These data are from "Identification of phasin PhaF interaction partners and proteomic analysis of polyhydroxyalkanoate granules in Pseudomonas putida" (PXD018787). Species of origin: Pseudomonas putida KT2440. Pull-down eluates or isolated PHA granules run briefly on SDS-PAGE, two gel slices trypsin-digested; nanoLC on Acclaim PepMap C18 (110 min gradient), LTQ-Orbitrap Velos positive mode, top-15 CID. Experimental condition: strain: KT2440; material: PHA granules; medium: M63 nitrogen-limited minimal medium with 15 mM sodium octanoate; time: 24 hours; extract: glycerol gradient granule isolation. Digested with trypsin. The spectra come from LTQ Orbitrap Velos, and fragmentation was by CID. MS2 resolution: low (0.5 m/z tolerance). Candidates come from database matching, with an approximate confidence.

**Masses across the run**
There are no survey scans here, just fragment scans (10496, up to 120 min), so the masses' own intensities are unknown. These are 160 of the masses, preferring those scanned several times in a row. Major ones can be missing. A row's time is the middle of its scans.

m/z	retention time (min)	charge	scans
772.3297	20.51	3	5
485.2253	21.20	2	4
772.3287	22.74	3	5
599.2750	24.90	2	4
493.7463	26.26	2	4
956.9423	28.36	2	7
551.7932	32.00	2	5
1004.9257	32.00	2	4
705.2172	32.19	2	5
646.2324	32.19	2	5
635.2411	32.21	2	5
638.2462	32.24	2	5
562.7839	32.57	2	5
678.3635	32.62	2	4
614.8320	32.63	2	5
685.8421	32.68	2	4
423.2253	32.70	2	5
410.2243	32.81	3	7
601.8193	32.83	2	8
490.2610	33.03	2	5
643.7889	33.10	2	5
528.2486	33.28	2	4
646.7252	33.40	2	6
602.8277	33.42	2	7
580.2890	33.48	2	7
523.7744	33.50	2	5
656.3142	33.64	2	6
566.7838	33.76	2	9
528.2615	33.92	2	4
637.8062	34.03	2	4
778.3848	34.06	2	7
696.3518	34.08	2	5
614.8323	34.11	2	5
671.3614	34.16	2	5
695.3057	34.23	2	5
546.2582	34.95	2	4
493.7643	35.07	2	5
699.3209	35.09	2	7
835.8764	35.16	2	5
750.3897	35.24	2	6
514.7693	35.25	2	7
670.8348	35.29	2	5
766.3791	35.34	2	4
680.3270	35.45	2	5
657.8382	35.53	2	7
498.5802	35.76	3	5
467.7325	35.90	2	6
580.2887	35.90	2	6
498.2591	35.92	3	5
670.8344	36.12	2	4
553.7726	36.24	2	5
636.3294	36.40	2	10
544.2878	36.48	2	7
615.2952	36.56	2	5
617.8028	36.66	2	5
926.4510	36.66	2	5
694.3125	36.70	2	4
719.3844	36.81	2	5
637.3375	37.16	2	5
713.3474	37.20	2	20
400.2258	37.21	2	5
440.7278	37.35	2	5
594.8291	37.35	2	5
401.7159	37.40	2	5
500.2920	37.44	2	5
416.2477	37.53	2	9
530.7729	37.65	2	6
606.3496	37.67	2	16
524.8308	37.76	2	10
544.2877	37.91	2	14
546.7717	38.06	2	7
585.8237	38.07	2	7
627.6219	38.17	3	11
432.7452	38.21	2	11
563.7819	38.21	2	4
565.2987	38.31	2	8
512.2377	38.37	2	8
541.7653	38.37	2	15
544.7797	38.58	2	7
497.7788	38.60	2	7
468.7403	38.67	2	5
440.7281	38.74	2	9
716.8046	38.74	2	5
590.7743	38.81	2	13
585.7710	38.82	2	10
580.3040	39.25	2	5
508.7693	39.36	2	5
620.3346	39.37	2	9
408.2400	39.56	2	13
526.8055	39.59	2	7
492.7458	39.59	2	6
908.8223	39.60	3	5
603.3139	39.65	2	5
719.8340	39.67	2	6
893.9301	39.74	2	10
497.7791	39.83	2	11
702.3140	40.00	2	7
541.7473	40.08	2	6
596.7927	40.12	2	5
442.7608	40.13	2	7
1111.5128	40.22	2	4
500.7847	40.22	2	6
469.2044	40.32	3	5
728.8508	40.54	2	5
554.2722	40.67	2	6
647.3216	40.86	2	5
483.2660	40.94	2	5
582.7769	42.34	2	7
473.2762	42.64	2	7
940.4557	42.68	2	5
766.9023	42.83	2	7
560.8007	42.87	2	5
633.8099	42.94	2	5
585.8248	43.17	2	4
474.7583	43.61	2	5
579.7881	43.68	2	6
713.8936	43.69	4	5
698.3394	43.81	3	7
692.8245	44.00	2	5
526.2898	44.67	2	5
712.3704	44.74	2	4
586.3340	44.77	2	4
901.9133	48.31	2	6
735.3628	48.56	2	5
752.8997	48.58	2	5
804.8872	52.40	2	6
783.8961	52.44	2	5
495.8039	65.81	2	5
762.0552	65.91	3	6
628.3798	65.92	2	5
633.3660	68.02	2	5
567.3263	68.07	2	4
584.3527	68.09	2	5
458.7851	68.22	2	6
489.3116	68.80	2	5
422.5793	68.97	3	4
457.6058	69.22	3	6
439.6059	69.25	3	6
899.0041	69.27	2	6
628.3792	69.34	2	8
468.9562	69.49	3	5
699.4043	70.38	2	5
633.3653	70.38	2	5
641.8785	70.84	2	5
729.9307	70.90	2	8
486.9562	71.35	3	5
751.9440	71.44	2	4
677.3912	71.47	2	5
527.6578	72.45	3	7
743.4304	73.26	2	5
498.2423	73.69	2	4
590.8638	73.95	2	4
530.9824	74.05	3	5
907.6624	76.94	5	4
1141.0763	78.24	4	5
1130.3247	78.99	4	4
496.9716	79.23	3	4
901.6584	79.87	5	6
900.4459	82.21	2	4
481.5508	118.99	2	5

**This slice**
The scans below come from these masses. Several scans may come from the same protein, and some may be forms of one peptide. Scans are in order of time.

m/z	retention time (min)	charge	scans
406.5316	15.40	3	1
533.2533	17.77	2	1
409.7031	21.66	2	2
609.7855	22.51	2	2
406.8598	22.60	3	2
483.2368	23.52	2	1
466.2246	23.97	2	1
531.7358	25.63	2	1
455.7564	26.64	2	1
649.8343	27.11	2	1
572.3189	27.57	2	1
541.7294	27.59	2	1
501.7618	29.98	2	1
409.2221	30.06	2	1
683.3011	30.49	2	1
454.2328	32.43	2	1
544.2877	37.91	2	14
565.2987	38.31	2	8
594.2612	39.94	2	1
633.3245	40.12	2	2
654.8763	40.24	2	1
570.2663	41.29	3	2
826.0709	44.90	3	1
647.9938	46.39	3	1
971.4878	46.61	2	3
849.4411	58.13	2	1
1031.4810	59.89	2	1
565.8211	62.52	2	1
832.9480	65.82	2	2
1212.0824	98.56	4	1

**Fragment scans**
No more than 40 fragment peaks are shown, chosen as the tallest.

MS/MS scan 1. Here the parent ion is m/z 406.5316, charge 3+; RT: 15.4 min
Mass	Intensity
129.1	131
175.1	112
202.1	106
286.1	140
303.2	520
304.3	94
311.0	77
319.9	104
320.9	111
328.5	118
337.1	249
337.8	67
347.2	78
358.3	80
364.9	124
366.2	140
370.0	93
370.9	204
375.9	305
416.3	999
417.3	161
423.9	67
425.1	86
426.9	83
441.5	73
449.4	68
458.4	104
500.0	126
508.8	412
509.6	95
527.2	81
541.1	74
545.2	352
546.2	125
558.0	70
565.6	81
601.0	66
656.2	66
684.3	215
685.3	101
Call: SNKNNDELQR (99%)
Source protein: Poly(3-hydroxyalkanoate) polymerase 1 (phaA, Q88D25)
Peak annotations: 175.1 (y1+), 202.1 (b2+), 286.1 (y2-NH3+), 303.2 (y2+), 337.1 (b6++), 416.3 (y3+), 417.3 (y3+ isotope), 449.4 (b8-H2O++), 458.4 (b8++), 508.8 (y8++), 545.2 (y4+), 546.2 (y4+ isotope)

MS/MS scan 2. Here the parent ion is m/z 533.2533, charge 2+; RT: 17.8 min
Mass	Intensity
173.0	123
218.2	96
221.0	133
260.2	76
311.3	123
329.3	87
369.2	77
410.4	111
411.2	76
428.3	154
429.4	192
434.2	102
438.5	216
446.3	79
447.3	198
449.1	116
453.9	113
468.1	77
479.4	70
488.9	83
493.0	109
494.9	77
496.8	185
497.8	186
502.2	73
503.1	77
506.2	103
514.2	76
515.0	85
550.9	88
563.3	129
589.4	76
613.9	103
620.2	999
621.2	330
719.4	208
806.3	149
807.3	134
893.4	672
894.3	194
Call: TASSVGESEAK (99%)
Source protein: Membrane fusion protein (MFP) family protein (PP_0803, Q88PP5)
Peak annotations: 173.0 (b2+), 218.2 (y2+), 260.2 (b3+), 329.3 (b4-H2O+ or y3-H2O+), 428.3 (b5-H2O+), 434.2 (y4+), 446.3 (b5+), 447.3 (y9++), 503.1 (b6+), 563.3 (y5+), 620.2 (y6+), 621.2 (y6+ isotope), 719.4 (y7+ or b8+), 806.3 (y8+), 893.4 (y9+), 894.3 (y9+ isotope)

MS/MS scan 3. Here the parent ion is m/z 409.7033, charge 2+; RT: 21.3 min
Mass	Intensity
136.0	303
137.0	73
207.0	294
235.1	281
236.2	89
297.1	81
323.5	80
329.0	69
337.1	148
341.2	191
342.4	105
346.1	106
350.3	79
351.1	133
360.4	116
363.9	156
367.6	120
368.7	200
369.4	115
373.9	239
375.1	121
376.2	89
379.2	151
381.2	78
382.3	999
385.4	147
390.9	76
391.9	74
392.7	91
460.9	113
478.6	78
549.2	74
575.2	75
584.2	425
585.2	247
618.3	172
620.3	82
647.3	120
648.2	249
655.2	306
Call: YAENPPK (98%)
Source protein: Alpha-1,4-glucan:maltose-1-phosphate maltosyltransferase (glgE, Q88FM9)
Peak annotations: 207.0 (a2+), 235.1 (b2+), 341.2 (y3+), 346.1 (b3-H2O+), 575.2 (b5+), 584.2 (y5+), 655.2 (y6+)

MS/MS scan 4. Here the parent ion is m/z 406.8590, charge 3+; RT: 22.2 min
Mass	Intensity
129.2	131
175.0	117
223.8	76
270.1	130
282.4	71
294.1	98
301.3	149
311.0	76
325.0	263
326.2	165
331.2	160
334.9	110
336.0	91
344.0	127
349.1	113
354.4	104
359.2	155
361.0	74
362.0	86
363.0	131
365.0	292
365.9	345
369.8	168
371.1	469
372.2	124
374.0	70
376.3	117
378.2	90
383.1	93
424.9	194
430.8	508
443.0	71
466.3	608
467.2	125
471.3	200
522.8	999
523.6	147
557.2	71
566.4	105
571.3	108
Call: SSLAPDSDDRR (99%)
Source protein: Poly(3-hydroxyalkanoate) polymerase 1 (phaA, Q88D25)
Peak annotations: 175.0 (b2+ or y1+), 223.8 (y3++), 270.1 (b3-H2O+), 325.0 (y5++), 331.2 (y2+), 359.2 (b4+), 378.2 (b8-H2O++ or y10+++), 430.8 (y7++), 466.3 (y8++), 522.8 (y9++ or b10++), 557.2 (y10-H2O++), 566.4 (y10++), 571.3 (b6+)

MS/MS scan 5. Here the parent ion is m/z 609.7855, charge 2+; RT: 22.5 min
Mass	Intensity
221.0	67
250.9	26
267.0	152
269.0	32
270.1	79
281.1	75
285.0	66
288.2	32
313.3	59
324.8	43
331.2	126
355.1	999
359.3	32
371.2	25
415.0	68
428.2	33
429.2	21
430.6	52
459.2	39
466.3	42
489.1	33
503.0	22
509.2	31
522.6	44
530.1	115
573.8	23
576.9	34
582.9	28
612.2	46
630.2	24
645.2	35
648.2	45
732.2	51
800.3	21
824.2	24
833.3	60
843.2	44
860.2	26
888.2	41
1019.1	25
Same neutral mass as scan 4, in a different charge state and at about the same time. Shared peaks include scan 4's b4+, y2+ and y8++.
Call: SSLAPDSDDRR (99%)
Source protein: Poly(3-hydroxyalkanoate) polymerase 1 (phaA, Q88D25)
Peak annotations: 270.1 (b3-H2O+), 288.2 (b3+), 331.2 (y2+), 359.3 (b4+), 466.3 (y8++), 648.2 (y5+), 843.2 (y7-NH3+), 888.2 (b9+)

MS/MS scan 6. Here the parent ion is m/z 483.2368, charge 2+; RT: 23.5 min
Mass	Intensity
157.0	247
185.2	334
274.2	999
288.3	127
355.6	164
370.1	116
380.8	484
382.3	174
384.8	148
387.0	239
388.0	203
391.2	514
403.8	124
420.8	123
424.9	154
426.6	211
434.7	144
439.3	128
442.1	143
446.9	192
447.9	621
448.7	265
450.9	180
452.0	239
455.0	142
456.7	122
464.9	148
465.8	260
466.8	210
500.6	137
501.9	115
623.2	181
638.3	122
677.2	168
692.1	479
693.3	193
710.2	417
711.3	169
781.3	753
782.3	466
Call: LAASM[Oxidation]SDVR (99%)
Source protein: Methyl-accepting chemotaxis transducer (PP_2310, Q88KI0)
Peak annotations: 157.0 (a2+ or y1-H2O+), 185.2 (b2+), 274.2 (y2+), 355.6 (y6++), 391.2 (y7++), 426.6 (y8++), 623.2 (y5+), 692.1 (b7+), 693.3 (b7+ isotope), 710.2 (y6+), 711.3 (y6+ isotope), 781.3 (y7+), 782.3 (y7+ isotope)

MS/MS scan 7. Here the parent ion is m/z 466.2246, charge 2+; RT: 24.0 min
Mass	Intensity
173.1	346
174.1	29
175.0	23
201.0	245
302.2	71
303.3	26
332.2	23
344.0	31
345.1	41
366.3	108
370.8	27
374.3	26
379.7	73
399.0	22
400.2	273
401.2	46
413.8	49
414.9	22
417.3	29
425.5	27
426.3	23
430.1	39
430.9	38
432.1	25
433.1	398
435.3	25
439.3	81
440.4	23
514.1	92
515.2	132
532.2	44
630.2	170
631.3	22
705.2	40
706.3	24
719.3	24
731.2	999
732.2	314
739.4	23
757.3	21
Call: SITDDPQR (99%)
Source protein: Alpha-1,4-glucan:maltose-1-phosphate maltosyltransferase (glgE, Q88FM9)
Peak annotations: 173.1 (a2+), 201.0 (b2+), 302.2 (b3+), 366.3 (y6++), 400.2 (y3+), 401.2 (y3+ isotope), 417.3 (b4+), 514.1 (b5-H2O+), 515.2 (y4+), 532.2 (b5+), 630.2 (y5+), 631.3 (y5+ isotope), 731.2 (y6+), 732.2 (y6+ isotope), 739.4 (b7-H2O+), 757.3 (b7+)

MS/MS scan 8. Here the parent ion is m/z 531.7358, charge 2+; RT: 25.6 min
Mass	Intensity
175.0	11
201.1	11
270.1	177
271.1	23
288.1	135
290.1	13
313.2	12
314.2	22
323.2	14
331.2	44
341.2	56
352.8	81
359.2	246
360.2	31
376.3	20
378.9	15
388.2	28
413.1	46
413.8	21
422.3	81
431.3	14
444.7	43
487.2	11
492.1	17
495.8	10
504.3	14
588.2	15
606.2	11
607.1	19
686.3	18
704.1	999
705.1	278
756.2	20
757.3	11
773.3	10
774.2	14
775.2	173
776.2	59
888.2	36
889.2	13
Call: SSLAPDSDDR (99%)
Source protein: Poly(3-hydroxyalkanoate) polymerase 1 (phaA, Q88D25)
Peak annotations: 270.1 (b3-H2O+), 288.1 (b3+), 331.2 (a4+), 341.2 (b4-H2O+), 352.8 (y6++), 359.2 (b4+), 360.2 (b4+ isotope), 444.7 (y8++), 704.1 (y6+), 705.1 (y6+ isotope), 775.2 (y7+), 776.2 (y7+ isotope)

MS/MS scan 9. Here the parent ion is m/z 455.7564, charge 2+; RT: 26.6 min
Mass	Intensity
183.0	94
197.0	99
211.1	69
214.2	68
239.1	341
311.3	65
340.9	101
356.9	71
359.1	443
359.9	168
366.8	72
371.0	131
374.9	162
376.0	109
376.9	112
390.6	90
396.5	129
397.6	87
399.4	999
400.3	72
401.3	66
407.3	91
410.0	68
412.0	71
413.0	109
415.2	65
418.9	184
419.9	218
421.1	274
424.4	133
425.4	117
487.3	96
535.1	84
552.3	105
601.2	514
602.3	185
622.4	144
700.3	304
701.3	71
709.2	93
Call: LPVNQPSR (99%)
Source protein: Lipoprotein (PP_0139, Q88RJ0)
Peak annotations: 183.0 (a2+), 211.1 (b2+), 359.1 (y3+), 399.4 (y7++), 424.4 (b4+), 487.3 (y4+), 552.3 (b5+), 601.2 (y5+), 602.3 (y5+ isotope), 700.3 (y6+), 701.3 (y6+ isotope)

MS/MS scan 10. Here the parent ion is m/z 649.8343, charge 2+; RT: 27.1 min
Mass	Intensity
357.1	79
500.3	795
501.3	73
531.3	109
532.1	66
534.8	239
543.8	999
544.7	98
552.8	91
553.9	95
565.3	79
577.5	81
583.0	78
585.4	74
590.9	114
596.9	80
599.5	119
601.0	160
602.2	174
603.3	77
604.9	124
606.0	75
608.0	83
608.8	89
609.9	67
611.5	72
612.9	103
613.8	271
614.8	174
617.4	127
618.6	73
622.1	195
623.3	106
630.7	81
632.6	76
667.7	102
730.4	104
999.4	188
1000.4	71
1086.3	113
Call: LVSPGN[Deamidated]QAGAGQAK (75%)
Source protein: Motility protein fimV (fimV, Q88LE1), if the peptide is right
Peak annotations: 500.3 (y11++), 531.3 (y6+), 543.8 (y12++), 585.4 (y7-NH3+), 602.2 (y7+), 603.3 (y7+ isotope), 730.4 (y8+), 999.4 (y11+), 1000.4 (y11+ isotope), 1086.3 (y12+)

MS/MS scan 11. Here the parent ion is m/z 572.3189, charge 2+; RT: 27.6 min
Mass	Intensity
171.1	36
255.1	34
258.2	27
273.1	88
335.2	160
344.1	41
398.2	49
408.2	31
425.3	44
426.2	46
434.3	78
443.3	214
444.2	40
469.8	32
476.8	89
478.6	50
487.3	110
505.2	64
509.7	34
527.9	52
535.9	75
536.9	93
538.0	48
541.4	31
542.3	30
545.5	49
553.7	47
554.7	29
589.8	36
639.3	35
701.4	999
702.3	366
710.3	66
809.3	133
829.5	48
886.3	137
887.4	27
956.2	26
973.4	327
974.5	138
Call: AVSGQPVAVSTK (99%)
Source protein: Alpha-1,4-glucan:maltose-1-phosphate maltosyltransferase (glgE, Q88FM9)
Peak annotations: 171.1 (b2+), 258.2 (b3+), 335.2 (y3+), 425.3 (b5-H2O+), 426.2 (b5-NH3+), 434.3 (y4+), 443.3 (b5+), 444.2 (b5+ isotope), 487.3 (y10++ or y5-H2O+), 505.2 (y5+), 536.9 (y11++), 639.3 (b7+), 701.4 (y7+), 702.3 (y7+ isotope), 710.3 (b8+), 809.3 (b9+), 829.5 (y8+), 886.3 (y9+), 887.4 (y9+ isotope), 973.4 (y10+), 974.5 (y10+ isotope)

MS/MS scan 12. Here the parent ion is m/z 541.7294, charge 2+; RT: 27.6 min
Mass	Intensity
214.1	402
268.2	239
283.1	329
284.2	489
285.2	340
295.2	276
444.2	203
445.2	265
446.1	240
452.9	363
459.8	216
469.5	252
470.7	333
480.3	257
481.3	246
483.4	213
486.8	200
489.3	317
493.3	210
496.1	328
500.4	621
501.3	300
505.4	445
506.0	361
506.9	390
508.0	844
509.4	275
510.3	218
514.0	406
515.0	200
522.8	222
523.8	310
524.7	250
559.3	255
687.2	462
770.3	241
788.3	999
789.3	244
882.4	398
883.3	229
Call: FM[Oxidation]TGADRPGD (99%)
Source protein: Poly(3-hydroxyalkanoate) polymerase 1 (phaA, Q88D25)
Peak annotations: 295.2 (b2+), 444.2 (y4+), 452.9 (b4+), 559.3 (y5+), 687.2 (y7+), 770.3 (y8-H2O+), 788.3 (y8+), 789.3 (y8+ isotope)

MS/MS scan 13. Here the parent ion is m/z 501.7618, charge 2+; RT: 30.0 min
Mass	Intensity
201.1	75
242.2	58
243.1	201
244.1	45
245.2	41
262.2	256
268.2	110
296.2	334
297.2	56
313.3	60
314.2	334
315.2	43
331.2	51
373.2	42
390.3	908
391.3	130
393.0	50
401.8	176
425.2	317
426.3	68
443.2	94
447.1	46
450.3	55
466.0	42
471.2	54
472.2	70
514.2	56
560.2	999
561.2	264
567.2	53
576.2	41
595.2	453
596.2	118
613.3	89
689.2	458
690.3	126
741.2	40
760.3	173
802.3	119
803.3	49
Call: EALEAVQSR (99%)
Source protein: Alpha-1,4-glucan:maltose-1-phosphate maltosyltransferase (glgE, Q88FM9)
Peak annotations: 201.1 (b2+), 262.2 (y2+), 296.2 (b3-H2O+), 314.2 (b3+), 373.2 (y3-NH3+), 390.3 (y3+), 391.3 (y3+ isotope), 401.8 (y7++), 425.2 (b4-H2O+), 426.3 (b4-H2O+ isotope), 443.2 (b4+), 471.2 (y4-H2O+), 472.2 (y4-NH3+), 514.2 (b5+), 560.2 (y5+), 561.2 (y5+ isotope), 595.2 (b6-H2O+), 596.2 (b6-H2O+ isotope), 613.3 (b6+), 689.2 (y6+), 690.3 (y6+ isotope), 741.2 (b7+), 802.3 (y7+), 803.3 (y7+ isotope)

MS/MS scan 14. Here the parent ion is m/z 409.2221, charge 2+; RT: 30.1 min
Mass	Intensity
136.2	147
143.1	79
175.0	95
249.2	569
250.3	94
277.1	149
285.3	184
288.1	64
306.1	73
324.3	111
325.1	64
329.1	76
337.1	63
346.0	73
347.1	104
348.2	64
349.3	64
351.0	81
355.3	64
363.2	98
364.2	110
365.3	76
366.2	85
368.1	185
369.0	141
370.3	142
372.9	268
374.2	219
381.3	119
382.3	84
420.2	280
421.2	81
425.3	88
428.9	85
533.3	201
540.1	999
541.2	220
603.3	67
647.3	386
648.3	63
Call: GLNITKGD (90%)
Source protein: Carboxy-terminal-processing protease (ctpA, Q88CX2)
Peak annotations: 143.1 (a2+), 285.3 (b3+), 324.3 (y6++), 420.2 (y4+), 421.2 (y4+ isotope), 533.3 (y5+), 647.3 (y6+), 648.3 (y6+ isotope)

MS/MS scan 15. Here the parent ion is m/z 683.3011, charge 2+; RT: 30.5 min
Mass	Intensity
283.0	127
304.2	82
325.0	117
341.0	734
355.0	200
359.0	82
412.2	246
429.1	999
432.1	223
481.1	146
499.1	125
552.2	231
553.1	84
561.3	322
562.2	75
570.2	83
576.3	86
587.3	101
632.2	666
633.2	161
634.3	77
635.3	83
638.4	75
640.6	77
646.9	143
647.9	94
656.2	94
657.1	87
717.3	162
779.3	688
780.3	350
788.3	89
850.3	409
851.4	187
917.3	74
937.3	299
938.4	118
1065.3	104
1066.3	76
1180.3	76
Call: QGDQSAFAEQER (99%)
Source protein: Motility protein fimV (fimV, Q88LE1)
Peak annotations: 283.0 (b3-H2O+), 304.2 (y2+), 412.2 (b4-NH3+), 429.1 (b4+), 432.1 (y3+), 499.1 (b5-NH3+), 561.3 (y4+), 562.2 (y4+ isotope), 570.2 (b6-NH3+), 587.3 (b6+), 632.2 (y5+), 633.2 (y5+ isotope), 717.3 (b7-NH3+), 779.3 (y6+), 780.3 (y6+ isotope), 788.3 (b8-NH3+), 850.3 (y7+), 851.4 (y7+ isotope), 917.3 (b9-NH3+), 937.3 (y8+), 938.4 (y8+ isotope), 1065.3 (y9+), 1066.3 (y9+ isotope), 1180.3 (y10+)

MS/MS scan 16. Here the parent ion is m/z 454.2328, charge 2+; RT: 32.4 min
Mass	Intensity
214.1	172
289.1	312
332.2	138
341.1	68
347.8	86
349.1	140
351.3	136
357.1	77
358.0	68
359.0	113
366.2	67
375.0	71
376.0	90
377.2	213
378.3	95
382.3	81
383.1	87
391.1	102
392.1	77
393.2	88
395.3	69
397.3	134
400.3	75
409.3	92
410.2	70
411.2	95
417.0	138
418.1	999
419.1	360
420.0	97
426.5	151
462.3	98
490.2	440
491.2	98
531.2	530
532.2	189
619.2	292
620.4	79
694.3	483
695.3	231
Call: GGVYLEGGR (99%)
Source protein: P-type Zn(2+) transporter (cadA-III, Q88CP1)
Peak annotations: 214.1 (b3+), 289.1 (y3+), 347.8 (y6++), 349.1 (a4+), 359.0 (b4-H2O+), 377.2 (b4+), 397.3 (y7++), 400.3 (y4-H2O+), 418.1 (y4+), 419.1 (y4+ isotope), 490.2 (b5+), 491.2 (b5+ isotope), 531.2 (y5+), 532.2 (y5+ isotope), 619.2 (b6+), 694.3 (y6+), 695.3 (y6+ isotope)

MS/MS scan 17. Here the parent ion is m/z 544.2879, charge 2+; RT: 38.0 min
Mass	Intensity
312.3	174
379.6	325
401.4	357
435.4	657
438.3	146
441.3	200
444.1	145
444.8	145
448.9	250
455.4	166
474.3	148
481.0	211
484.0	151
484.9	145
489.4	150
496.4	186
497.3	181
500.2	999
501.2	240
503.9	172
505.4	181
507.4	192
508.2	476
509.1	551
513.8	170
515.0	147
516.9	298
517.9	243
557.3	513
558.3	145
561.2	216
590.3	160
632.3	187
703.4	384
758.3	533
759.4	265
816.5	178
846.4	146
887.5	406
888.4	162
Call: AQ[Deamidated]ALAASLGER (90%)
Source protein: P-type Zn(2+) transporter (cadA-III, Q88CP1)
Peak annotations: 474.3 (y4+), 561.2 (y5+), 632.3 (y6+), 703.4 (y7+), 816.5 (y8+), 887.5 (y9+), 888.4 (y9+ isotope)

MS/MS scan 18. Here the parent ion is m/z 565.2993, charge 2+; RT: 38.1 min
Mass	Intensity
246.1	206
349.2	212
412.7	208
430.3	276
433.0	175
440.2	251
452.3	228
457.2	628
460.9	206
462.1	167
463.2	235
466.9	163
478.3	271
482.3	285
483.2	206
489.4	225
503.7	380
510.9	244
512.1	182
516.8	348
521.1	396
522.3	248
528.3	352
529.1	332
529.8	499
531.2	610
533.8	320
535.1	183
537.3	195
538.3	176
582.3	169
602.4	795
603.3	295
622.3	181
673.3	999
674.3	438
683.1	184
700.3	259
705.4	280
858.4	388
Call: GDVNAAATALAR (99%)
Source protein: Lipoprotein (PP_0116, Q88RL3)
Peak annotations: 246.1 (y2+), 430.3 (y4+), 440.2 (b5-NH3+), 457.2 (b5+), 528.3 (b6+), 531.2 (y5+), 582.3 (b7-NH3+), 602.4 (y6+), 603.3 (y6+ isotope), 673.3 (y7+), 674.3 (y7+ isotope), 700.3 (b8+), 858.4 (y9+)

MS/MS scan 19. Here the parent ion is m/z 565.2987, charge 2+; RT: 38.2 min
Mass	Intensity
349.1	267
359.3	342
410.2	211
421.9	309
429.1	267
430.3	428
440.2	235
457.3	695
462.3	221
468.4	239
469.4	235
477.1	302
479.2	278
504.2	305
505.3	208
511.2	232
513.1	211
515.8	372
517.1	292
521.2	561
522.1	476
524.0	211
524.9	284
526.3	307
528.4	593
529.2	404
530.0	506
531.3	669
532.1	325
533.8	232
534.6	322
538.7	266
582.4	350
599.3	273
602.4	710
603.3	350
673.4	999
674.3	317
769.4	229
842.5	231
The same precursor as scan 18 and at about the same time. Shared peaks include scan 18's b5+, b6+, y4+, y5+, y6+ and y7+.
Call: GDVNAAATALAR (99%)
Source protein: Lipoprotein (PP_0116, Q88RL3)
Peak annotations: 359.3 (y3+), 430.3 (y4+), 440.2 (b5-NH3+), 457.3 (b5+), 511.2 (b6-NH3+), 528.4 (b6+), 531.3 (y5+), 599.3 (b7+), 602.4 (y6+), 603.3 (y6+ isotope), 673.4 (y7+), 674.3 (y7+ isotope)

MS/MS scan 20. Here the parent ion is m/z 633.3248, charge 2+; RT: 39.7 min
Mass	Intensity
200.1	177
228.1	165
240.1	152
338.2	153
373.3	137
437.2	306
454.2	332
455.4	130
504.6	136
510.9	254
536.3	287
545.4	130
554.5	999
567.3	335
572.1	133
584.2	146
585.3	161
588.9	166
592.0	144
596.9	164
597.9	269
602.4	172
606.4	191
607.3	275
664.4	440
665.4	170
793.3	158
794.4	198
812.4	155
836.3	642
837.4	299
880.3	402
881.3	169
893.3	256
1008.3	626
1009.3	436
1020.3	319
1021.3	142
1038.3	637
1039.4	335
Call: NLGTSEGAVVYR (99%)
Source protein: Poly(3-hydroxyalkanoate) polymerase 1 (phaA, Q88D25)
Peak annotations: 200.1 (a2+), 228.1 (b2+), 338.2 (y2+), 437.2 (y3+), 510.9 (y10-H2O++), 536.3 (y4+), 584.2 (b6-H2O+), 585.3 (b6-NH3+), 607.3 (y5+), 664.4 (y6+), 665.4 (y6+ isotope), 793.3 (y7+), 812.4 (b9-NH3+), 880.3 (y8+), 881.3 (y8+ isotope), 1038.3 (y10+), 1039.4 (y10+ isotope)

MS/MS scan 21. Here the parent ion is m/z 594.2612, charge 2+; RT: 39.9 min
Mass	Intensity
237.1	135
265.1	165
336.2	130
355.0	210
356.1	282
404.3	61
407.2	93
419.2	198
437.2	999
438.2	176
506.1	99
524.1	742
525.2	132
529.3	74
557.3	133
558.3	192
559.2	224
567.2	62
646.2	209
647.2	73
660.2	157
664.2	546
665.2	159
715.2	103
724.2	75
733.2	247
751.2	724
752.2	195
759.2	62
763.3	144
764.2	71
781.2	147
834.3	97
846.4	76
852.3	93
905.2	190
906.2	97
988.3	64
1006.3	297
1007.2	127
Call: TYAAGEASPGTY (99%)
Source protein: Poly(3-hydroxyalkanoate) polymerase 1 (phaA, Q88D25)
Peak annotations: 237.1 (a2+), 265.1 (b2+), 437.2 (y4+), 438.2 (y4+ isotope), 506.1 (y5-H2O+), 524.1 (y5+), 525.2 (y5+ isotope), 646.2 (b7-H2O+), 664.2 (b7+), 665.2 (b7+ isotope), 724.2 (y7+), 733.2 (b8-H2O+), 751.2 (b8+), 752.2 (b8+ isotope), 781.2 (y8+), 834.3 (y9-H2O+), 852.3 (y9+), 905.2 (b10+), 906.2 (b10+ isotope), 988.3 (b11-H2O+), 1006.3 (b11+), 1007.2 (b11+ isotope)

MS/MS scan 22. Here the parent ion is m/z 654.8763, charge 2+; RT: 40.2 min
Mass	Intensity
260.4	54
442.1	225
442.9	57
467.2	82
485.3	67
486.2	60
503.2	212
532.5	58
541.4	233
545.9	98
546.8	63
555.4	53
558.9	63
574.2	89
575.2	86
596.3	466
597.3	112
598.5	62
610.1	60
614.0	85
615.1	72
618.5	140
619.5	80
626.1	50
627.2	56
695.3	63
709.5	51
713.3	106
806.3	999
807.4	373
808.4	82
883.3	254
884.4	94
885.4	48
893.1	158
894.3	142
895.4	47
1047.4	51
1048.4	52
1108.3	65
Call: VTSSQPLPGPVVK (90%)
Source protein: Motility protein fimV (fimV, Q88LE1)
Peak annotations: 442.1 (y4+), 503.2 (b5+), 545.9 (y11-H2O++), 596.3 (y6+), 597.3 (y6+ isotope), 695.3 (b7-H2O+), 709.5 (y7+), 713.3 (b7+), 806.3 (y8+), 807.4 (y8+ isotope), 1108.3 (y11+)

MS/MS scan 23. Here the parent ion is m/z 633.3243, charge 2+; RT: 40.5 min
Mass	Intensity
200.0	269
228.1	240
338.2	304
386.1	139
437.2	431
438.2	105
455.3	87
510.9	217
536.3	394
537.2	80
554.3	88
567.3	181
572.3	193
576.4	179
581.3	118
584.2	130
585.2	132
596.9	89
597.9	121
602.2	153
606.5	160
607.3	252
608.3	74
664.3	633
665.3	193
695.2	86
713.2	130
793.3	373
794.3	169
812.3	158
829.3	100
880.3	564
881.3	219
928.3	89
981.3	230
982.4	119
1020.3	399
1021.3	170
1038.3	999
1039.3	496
Same precursor as scan 20. Recurring here: that scan's y2+, y3+, y4+, y5+, y6+, y7+, y8+ and y10+.
Call: NLGTSEGAVVYR (99%)
Source protein: Poly(3-hydroxyalkanoate) polymerase 1 (phaA, Q88D25)
Peak annotations: 200.0 (a2+), 228.1 (b2+), 338.2 (y2+), 386.1 (b4+), 437.2 (y3+), 438.2 (y3+ isotope), 510.9 (y10-H2O++), 536.3 (y4+), 537.2 (y4+ isotope), 576.4 (y11++), 584.2 (b6-H2O+), 585.2 (b6-NH3+), 602.2 (b6+), 607.3 (y5+), 608.3 (y5+ isotope), 664.3 (y6+), 665.3 (y6+ isotope), 713.2 (b8-NH3+), 793.3 (y7+), 794.3 (y7+ isotope), 812.3 (b9-NH3+), 829.3 (b9+), 880.3 (y8+), 881.3 (y8+ isotope), 928.3 (b10+), 981.3 (y9+), 982.4 (y9+ isotope), 1038.3 (y10+), 1039.3 (y10+ isotope)

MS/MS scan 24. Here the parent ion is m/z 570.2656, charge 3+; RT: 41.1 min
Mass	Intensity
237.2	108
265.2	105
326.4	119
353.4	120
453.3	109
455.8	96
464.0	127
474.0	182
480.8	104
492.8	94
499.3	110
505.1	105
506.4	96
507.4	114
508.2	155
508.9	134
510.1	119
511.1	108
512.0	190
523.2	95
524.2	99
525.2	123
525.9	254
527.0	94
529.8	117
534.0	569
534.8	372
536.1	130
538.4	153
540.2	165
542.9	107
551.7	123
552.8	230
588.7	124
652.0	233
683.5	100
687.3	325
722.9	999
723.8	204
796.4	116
Call: TYAAGEASPGTYVHER (90%)
Source protein: Poly(3-hydroxyalkanoate) polymerase 1 (phaA, Q88D25)
Peak annotations: 237.2 (a2+), 265.2 (b2+), 453.3 (b10++), 523.2 (y9++ or y4-NH3+), 540.2 (y4+), 652.0 (y12++), 687.3 (y13++), 722.9 (y14++)

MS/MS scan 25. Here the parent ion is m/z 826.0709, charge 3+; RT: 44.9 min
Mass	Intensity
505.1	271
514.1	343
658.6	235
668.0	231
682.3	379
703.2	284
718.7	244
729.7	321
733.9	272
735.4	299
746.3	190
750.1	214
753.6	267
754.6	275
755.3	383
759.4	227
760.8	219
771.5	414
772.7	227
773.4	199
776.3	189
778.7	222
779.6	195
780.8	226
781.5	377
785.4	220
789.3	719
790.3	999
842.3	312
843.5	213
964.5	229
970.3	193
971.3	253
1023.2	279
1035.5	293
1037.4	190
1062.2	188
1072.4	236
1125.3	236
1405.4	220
Call: AQGEQPAAGNVTPAITGASSYTTQR (90%)
Source protein: Motility protein fimV (fimV, Q88LE1)
Peak annotations: 505.1 (y4+), 514.1 (b5+), 668.0 (y5+ or y13-H2O++), 682.3 (b7+), 703.2 (b15++), 735.4 (b8-H2O+), 755.3 (y6+), 773.4 (b17-H2O++), 842.3 (y7+), 970.3 (y9+)

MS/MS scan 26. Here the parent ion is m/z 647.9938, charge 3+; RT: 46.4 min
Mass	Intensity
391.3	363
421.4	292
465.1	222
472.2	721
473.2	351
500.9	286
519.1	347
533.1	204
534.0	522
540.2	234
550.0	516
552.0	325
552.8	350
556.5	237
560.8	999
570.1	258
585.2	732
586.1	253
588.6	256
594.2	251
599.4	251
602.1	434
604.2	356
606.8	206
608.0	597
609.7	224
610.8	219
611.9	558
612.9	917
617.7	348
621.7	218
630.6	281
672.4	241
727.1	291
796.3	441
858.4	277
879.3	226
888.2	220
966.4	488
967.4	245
Call: GQSSVDQAPITGESLPVEK (90%)
Source protein: P-type Zn(2+) transporter (cadA-III, Q88CP1)
Peak annotations: 472.2 (y4+), 585.2 (y5+), 586.1 (y5+ isotope), 672.4 (y6+), 858.4 (y8+), 879.3 (y17++)

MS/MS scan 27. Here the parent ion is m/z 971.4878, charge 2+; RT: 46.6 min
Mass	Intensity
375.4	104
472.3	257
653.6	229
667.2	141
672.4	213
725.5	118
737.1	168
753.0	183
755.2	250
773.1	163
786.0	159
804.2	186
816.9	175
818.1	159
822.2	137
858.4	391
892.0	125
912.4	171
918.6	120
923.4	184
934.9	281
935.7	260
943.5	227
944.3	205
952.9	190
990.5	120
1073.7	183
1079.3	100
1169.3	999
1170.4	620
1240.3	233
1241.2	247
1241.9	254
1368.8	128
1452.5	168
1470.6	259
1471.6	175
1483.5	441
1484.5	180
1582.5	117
The same neutral mass as scan 26, at another charge and at about the same time. Recurring here: scan 26's y4+, y6+ and y8+.
Call: GQSSVDQAPITGESLPVEK (99%)
Source protein: P-type Zn(2+) transporter (cadA-III, Q88CP1)
Peak annotations: 375.4 (y3+), 472.3 (y4+), 672.4 (y6+), 755.2 (b8-H2O+), 773.1 (b8+), 858.4 (y8+), 1169.3 (y11+), 1170.4 (y11+ isotope), 1368.8 (y13+), 1452.5 (b15-H2O+), 1470.6 (b15+), 1471.6 (b15+ isotope), 1483.5 (y14+), 1484.5 (y14+ isotope)

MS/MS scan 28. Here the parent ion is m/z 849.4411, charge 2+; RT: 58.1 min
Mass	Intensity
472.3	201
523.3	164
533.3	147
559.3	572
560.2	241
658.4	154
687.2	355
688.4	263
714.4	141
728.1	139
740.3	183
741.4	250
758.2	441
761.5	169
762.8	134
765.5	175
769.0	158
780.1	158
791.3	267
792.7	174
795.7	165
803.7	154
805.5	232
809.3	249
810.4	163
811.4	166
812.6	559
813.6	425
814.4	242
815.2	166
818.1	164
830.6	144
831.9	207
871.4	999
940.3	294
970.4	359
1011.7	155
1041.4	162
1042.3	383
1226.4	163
Call: N[Deamidated]GDQQLAVLAQSPSLR (55%); else NGDQ[Deamidated]QLAVLAQSPSLR (10%); else NGDQQ[Deamidated]LAVLAQSPSLR (10%)
The doubt is over which residue is modified.
Source protein: Methyl-accepting chemotaxis transducer (PP_2310, Q88KI0), if the peptide is right
Peak annotations (first sequence): 559.3 (y5+), 560.2 (y5+ isotope), 687.2 (y6+), 728.1 (b7+), 740.3 (y7-H2O+), 758.2 (y7+), 809.3 (b8-H2O+), 810.4 (b8-H2O+ isotope), 871.4 (y8+), 940.3 (b9+), 970.4 (y9+), 1041.4 (y10+), 1226.4 (b12+)

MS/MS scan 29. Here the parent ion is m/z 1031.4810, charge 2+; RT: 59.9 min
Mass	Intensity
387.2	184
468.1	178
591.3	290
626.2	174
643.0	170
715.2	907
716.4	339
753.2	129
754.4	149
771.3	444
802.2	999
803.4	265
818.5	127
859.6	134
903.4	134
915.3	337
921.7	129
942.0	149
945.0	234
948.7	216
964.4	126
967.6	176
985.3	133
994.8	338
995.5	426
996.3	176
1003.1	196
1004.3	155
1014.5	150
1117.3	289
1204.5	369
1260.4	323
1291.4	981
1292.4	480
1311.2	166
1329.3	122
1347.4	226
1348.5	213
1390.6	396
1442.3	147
Call: ELQDWVSSSDLSPQDISR (90%)
Source protein: Poly(3-hydroxyalkanoate) polymerase 1 (phaA, Q88D25)
Peak annotations: 468.1 (b4-H2O+), 715.2 (y6+), 716.4 (y6+ isotope), 753.2 (b6-H2O+), 771.3 (b6+), 802.2 (y7+), 803.4 (y7+ isotope), 915.3 (y8+), 945.0 (b8+), 1117.3 (y10+), 1204.5 (y11+), 1260.4 (b11+), 1291.4 (y12+), 1292.4 (y12+ isotope), 1329.3 (b12-H2O+), 1347.4 (b12+), 1348.5 (b12+ isotope), 1390.6 (y13+)

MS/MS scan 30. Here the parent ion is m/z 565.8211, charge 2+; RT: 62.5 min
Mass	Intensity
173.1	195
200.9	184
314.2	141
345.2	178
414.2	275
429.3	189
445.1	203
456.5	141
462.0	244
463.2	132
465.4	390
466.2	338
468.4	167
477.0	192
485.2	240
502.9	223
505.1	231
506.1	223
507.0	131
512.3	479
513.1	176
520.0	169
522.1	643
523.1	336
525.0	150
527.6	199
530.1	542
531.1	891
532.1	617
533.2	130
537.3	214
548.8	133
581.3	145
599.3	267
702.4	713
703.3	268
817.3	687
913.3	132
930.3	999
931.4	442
Call: SLLDGLSNLAK (99%)
Source protein: Poly(3-hydroxyalkanoate) polymerase 1 (phaA, Q88D25)
Peak annotations: 173.1 (a2+), 200.9 (b2+), 429.3 (b4+), 445.1 (y4+), 522.1 (y10++), 581.3 (b6-H2O+), 599.3 (b6+), 702.4 (y7+), 703.3 (y7+ isotope), 817.3 (y8+), 913.3 (b9+), 930.3 (y9+), 931.4 (y9+ isotope)

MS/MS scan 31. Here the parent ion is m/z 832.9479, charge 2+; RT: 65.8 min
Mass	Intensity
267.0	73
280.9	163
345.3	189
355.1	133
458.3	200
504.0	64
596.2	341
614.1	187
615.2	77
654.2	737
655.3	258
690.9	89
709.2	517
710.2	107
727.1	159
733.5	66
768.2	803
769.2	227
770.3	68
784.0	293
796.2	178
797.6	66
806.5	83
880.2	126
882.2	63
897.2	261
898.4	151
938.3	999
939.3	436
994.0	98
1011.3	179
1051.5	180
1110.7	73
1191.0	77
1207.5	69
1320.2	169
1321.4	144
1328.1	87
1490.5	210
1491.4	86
Call: [Gln->pyro-Glu]-QASENTLGLNPVIGIR (99%)
Source protein: Poly(3-hydroxyalkanoate) polymerase 1 (phaA, Q88D25)
Peak annotations: 345.3 (y3+), 458.3 (y4+), 596.2 (b6-H2O+), 614.1 (b6+), 615.2 (b6+ isotope), 654.2 (y6+), 655.3 (y6+ isotope), 709.2 (b7-H2O+), 727.1 (b7+), 768.2 (y7+), 769.2 (y7+ isotope), 784.0 (b8+), 880.2 (b9-NH3+), 897.2 (b9+), 938.3 (y9+), 939.3 (y9+ isotope), 1011.3 (b10+), 1051.5 (y10+), 1207.5 (b12+), 1490.5 (b15+), 1491.4 (b15+ isotope)

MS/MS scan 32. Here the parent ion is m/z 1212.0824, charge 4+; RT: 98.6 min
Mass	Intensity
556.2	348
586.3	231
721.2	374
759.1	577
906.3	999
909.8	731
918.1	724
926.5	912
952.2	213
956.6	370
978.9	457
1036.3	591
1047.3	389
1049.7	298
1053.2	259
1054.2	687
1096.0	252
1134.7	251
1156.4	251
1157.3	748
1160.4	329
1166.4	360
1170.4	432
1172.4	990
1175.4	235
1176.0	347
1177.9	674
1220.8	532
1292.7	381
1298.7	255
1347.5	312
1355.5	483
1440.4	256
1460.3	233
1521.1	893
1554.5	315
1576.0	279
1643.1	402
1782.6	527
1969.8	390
Call: VFAWMRPNDLIWNYWVNNYLLGN[Deamidated]EPPVFDILFWNNDTTR with an M+1 precursor (20%); else VFAWMRPNDLIWN[Deamidated]YWVNNYLLGNEPPVFDILFWNNDTTR with an M+1 precursor (10%); else VFAWMRPN[Deamidated]DLIWNYWVNNYLLGNEPPVFDILFWNNDTTR with an M+1 precursor (10%); else VFAWMRPNDLIWNYWVN[Deamidated]NYLLGNEPPVFDILFWNNDTTR with an M+1 precursor (5%)
Source protein: Poly(3-hydroxyalkanoate) polymerase 1 (phaA, Q88D25), if the peptide is right
Peak annotations (first sequence): 906.3 (y7+), 918.1 (y15++), 1053.2 (y8+), 1166.4 (y9+), 1298.7 (b20++), 1355.5 (b21++), 1554.5 (b25++), 1969.8 (b32++)

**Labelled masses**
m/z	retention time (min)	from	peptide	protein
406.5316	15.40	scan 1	SNKNNDELQR	phaA
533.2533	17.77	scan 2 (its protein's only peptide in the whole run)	TASSVGESEAK	Membrane fusion protein (MFP) family protein (Q88PP5) (rests on one peptide)
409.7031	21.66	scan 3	YAENPPK	glgE
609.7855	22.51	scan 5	SSLAPDSDDRR	phaA
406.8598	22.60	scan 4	SSLAPDSDDRR	phaA
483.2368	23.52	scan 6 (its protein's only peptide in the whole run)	LAASM[Oxidation]SDVR	Methyl-accepting chemotaxis transducer (Q88KI0) (rests on one peptide)
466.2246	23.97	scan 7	SITDDPQR	glgE
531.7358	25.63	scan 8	SSLAPDSDDR	phaA
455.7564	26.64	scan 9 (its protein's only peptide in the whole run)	LPVNQPSR	Lipoprotein (Q88RJ0) (rests on one peptide)
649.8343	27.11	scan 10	LVSPGN[Deamidated]QAGAGQAK (uncertain)	fimV, if the peptide is right
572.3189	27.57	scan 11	AVSGQPVAVSTK	glgE
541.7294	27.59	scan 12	FM[Oxidation]TGADRPGD	phaA
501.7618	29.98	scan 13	EALEAVQSR	glgE
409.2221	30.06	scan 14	GLNITKGD	ctpA
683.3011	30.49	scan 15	QGDQSAFAEQER	fimV
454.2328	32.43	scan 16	GGVYLEGGR	cadA-III
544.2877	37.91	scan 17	AQ[Deamidated]ALAASLGER	cadA-III
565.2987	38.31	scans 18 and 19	GDVNAAATALAR	Lipoprotein (Q88RL3)
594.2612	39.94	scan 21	TYAAGEASPGTY	phaA
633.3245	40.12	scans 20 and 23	NLGTSEGAVVYR	phaA
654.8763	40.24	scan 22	VTSSQPLPGPVVK	fimV
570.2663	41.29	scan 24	TYAAGEASPGTYVHER	phaA
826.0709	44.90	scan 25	AQGEQPAAGNVTPAITGASSYTTQR	fimV
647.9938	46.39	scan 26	GQSSVDQAPITGESLPVEK	cadA-III
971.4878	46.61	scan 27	GQSSVDQAPITGESLPVEK	cadA-III
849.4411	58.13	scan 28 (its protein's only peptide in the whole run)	N[Deamidated]GDQQLAVLAQSPSLR (uncertain)	Methyl-accepting chemotaxis transducer (Q88KI0), if the peptide is right (rests on one peptide)
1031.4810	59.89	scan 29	ELQDWVSSSDLSPQDISR	phaA
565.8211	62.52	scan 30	SLLDGLSNLAK	phaA
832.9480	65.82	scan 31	[Gln->pyro-Glu]-QASENTLGLNPVIGIR	phaA
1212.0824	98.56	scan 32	VFAWMRPNDLIWNYWVNNYLLGN[Deamidated]EPPVFDILFWNNDTTR with an M+1 precursor (only a guess)	phaA, if the peptide is right

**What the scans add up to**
- Scans 1, 4, 5, 8, 12, 20, 21, 23, 24, 29, 30 and 31: 10 peptides of Poly(3-hydroxyalkanoate) polymerase 1 (phaA, Q88D25). These scans cover residues 2-27, 68-78, 103-120, 154-164, 186-197, 494-503 and 544-559 of its 559 residues. Scan 32 may belong here too.
- Scans 3, 7, 11 and 13: 4 peptides of Alpha-1,4-glucan:maltose-1-phosphate maltosyltransferase (glgE, Q88FM9). These scans cover residues 39-50, 150-158, 216-223 and 344-350 of its 661 residues.
- Scans 15, 22 and 25: 3 peptides of Motility protein fimV (fimV, Q88LE1). These scans cover residues 97-109, 134-158 and 538-549 of its 911 residues. Scan 10 may belong here too.
- Scans 16, 17, 26 and 27: 3 peptides of P-type Zn(2+) transporter (cadA-III, Q88CP1). These scans cover residues 289-307, 431-439 and 473-483 of its 750 residues.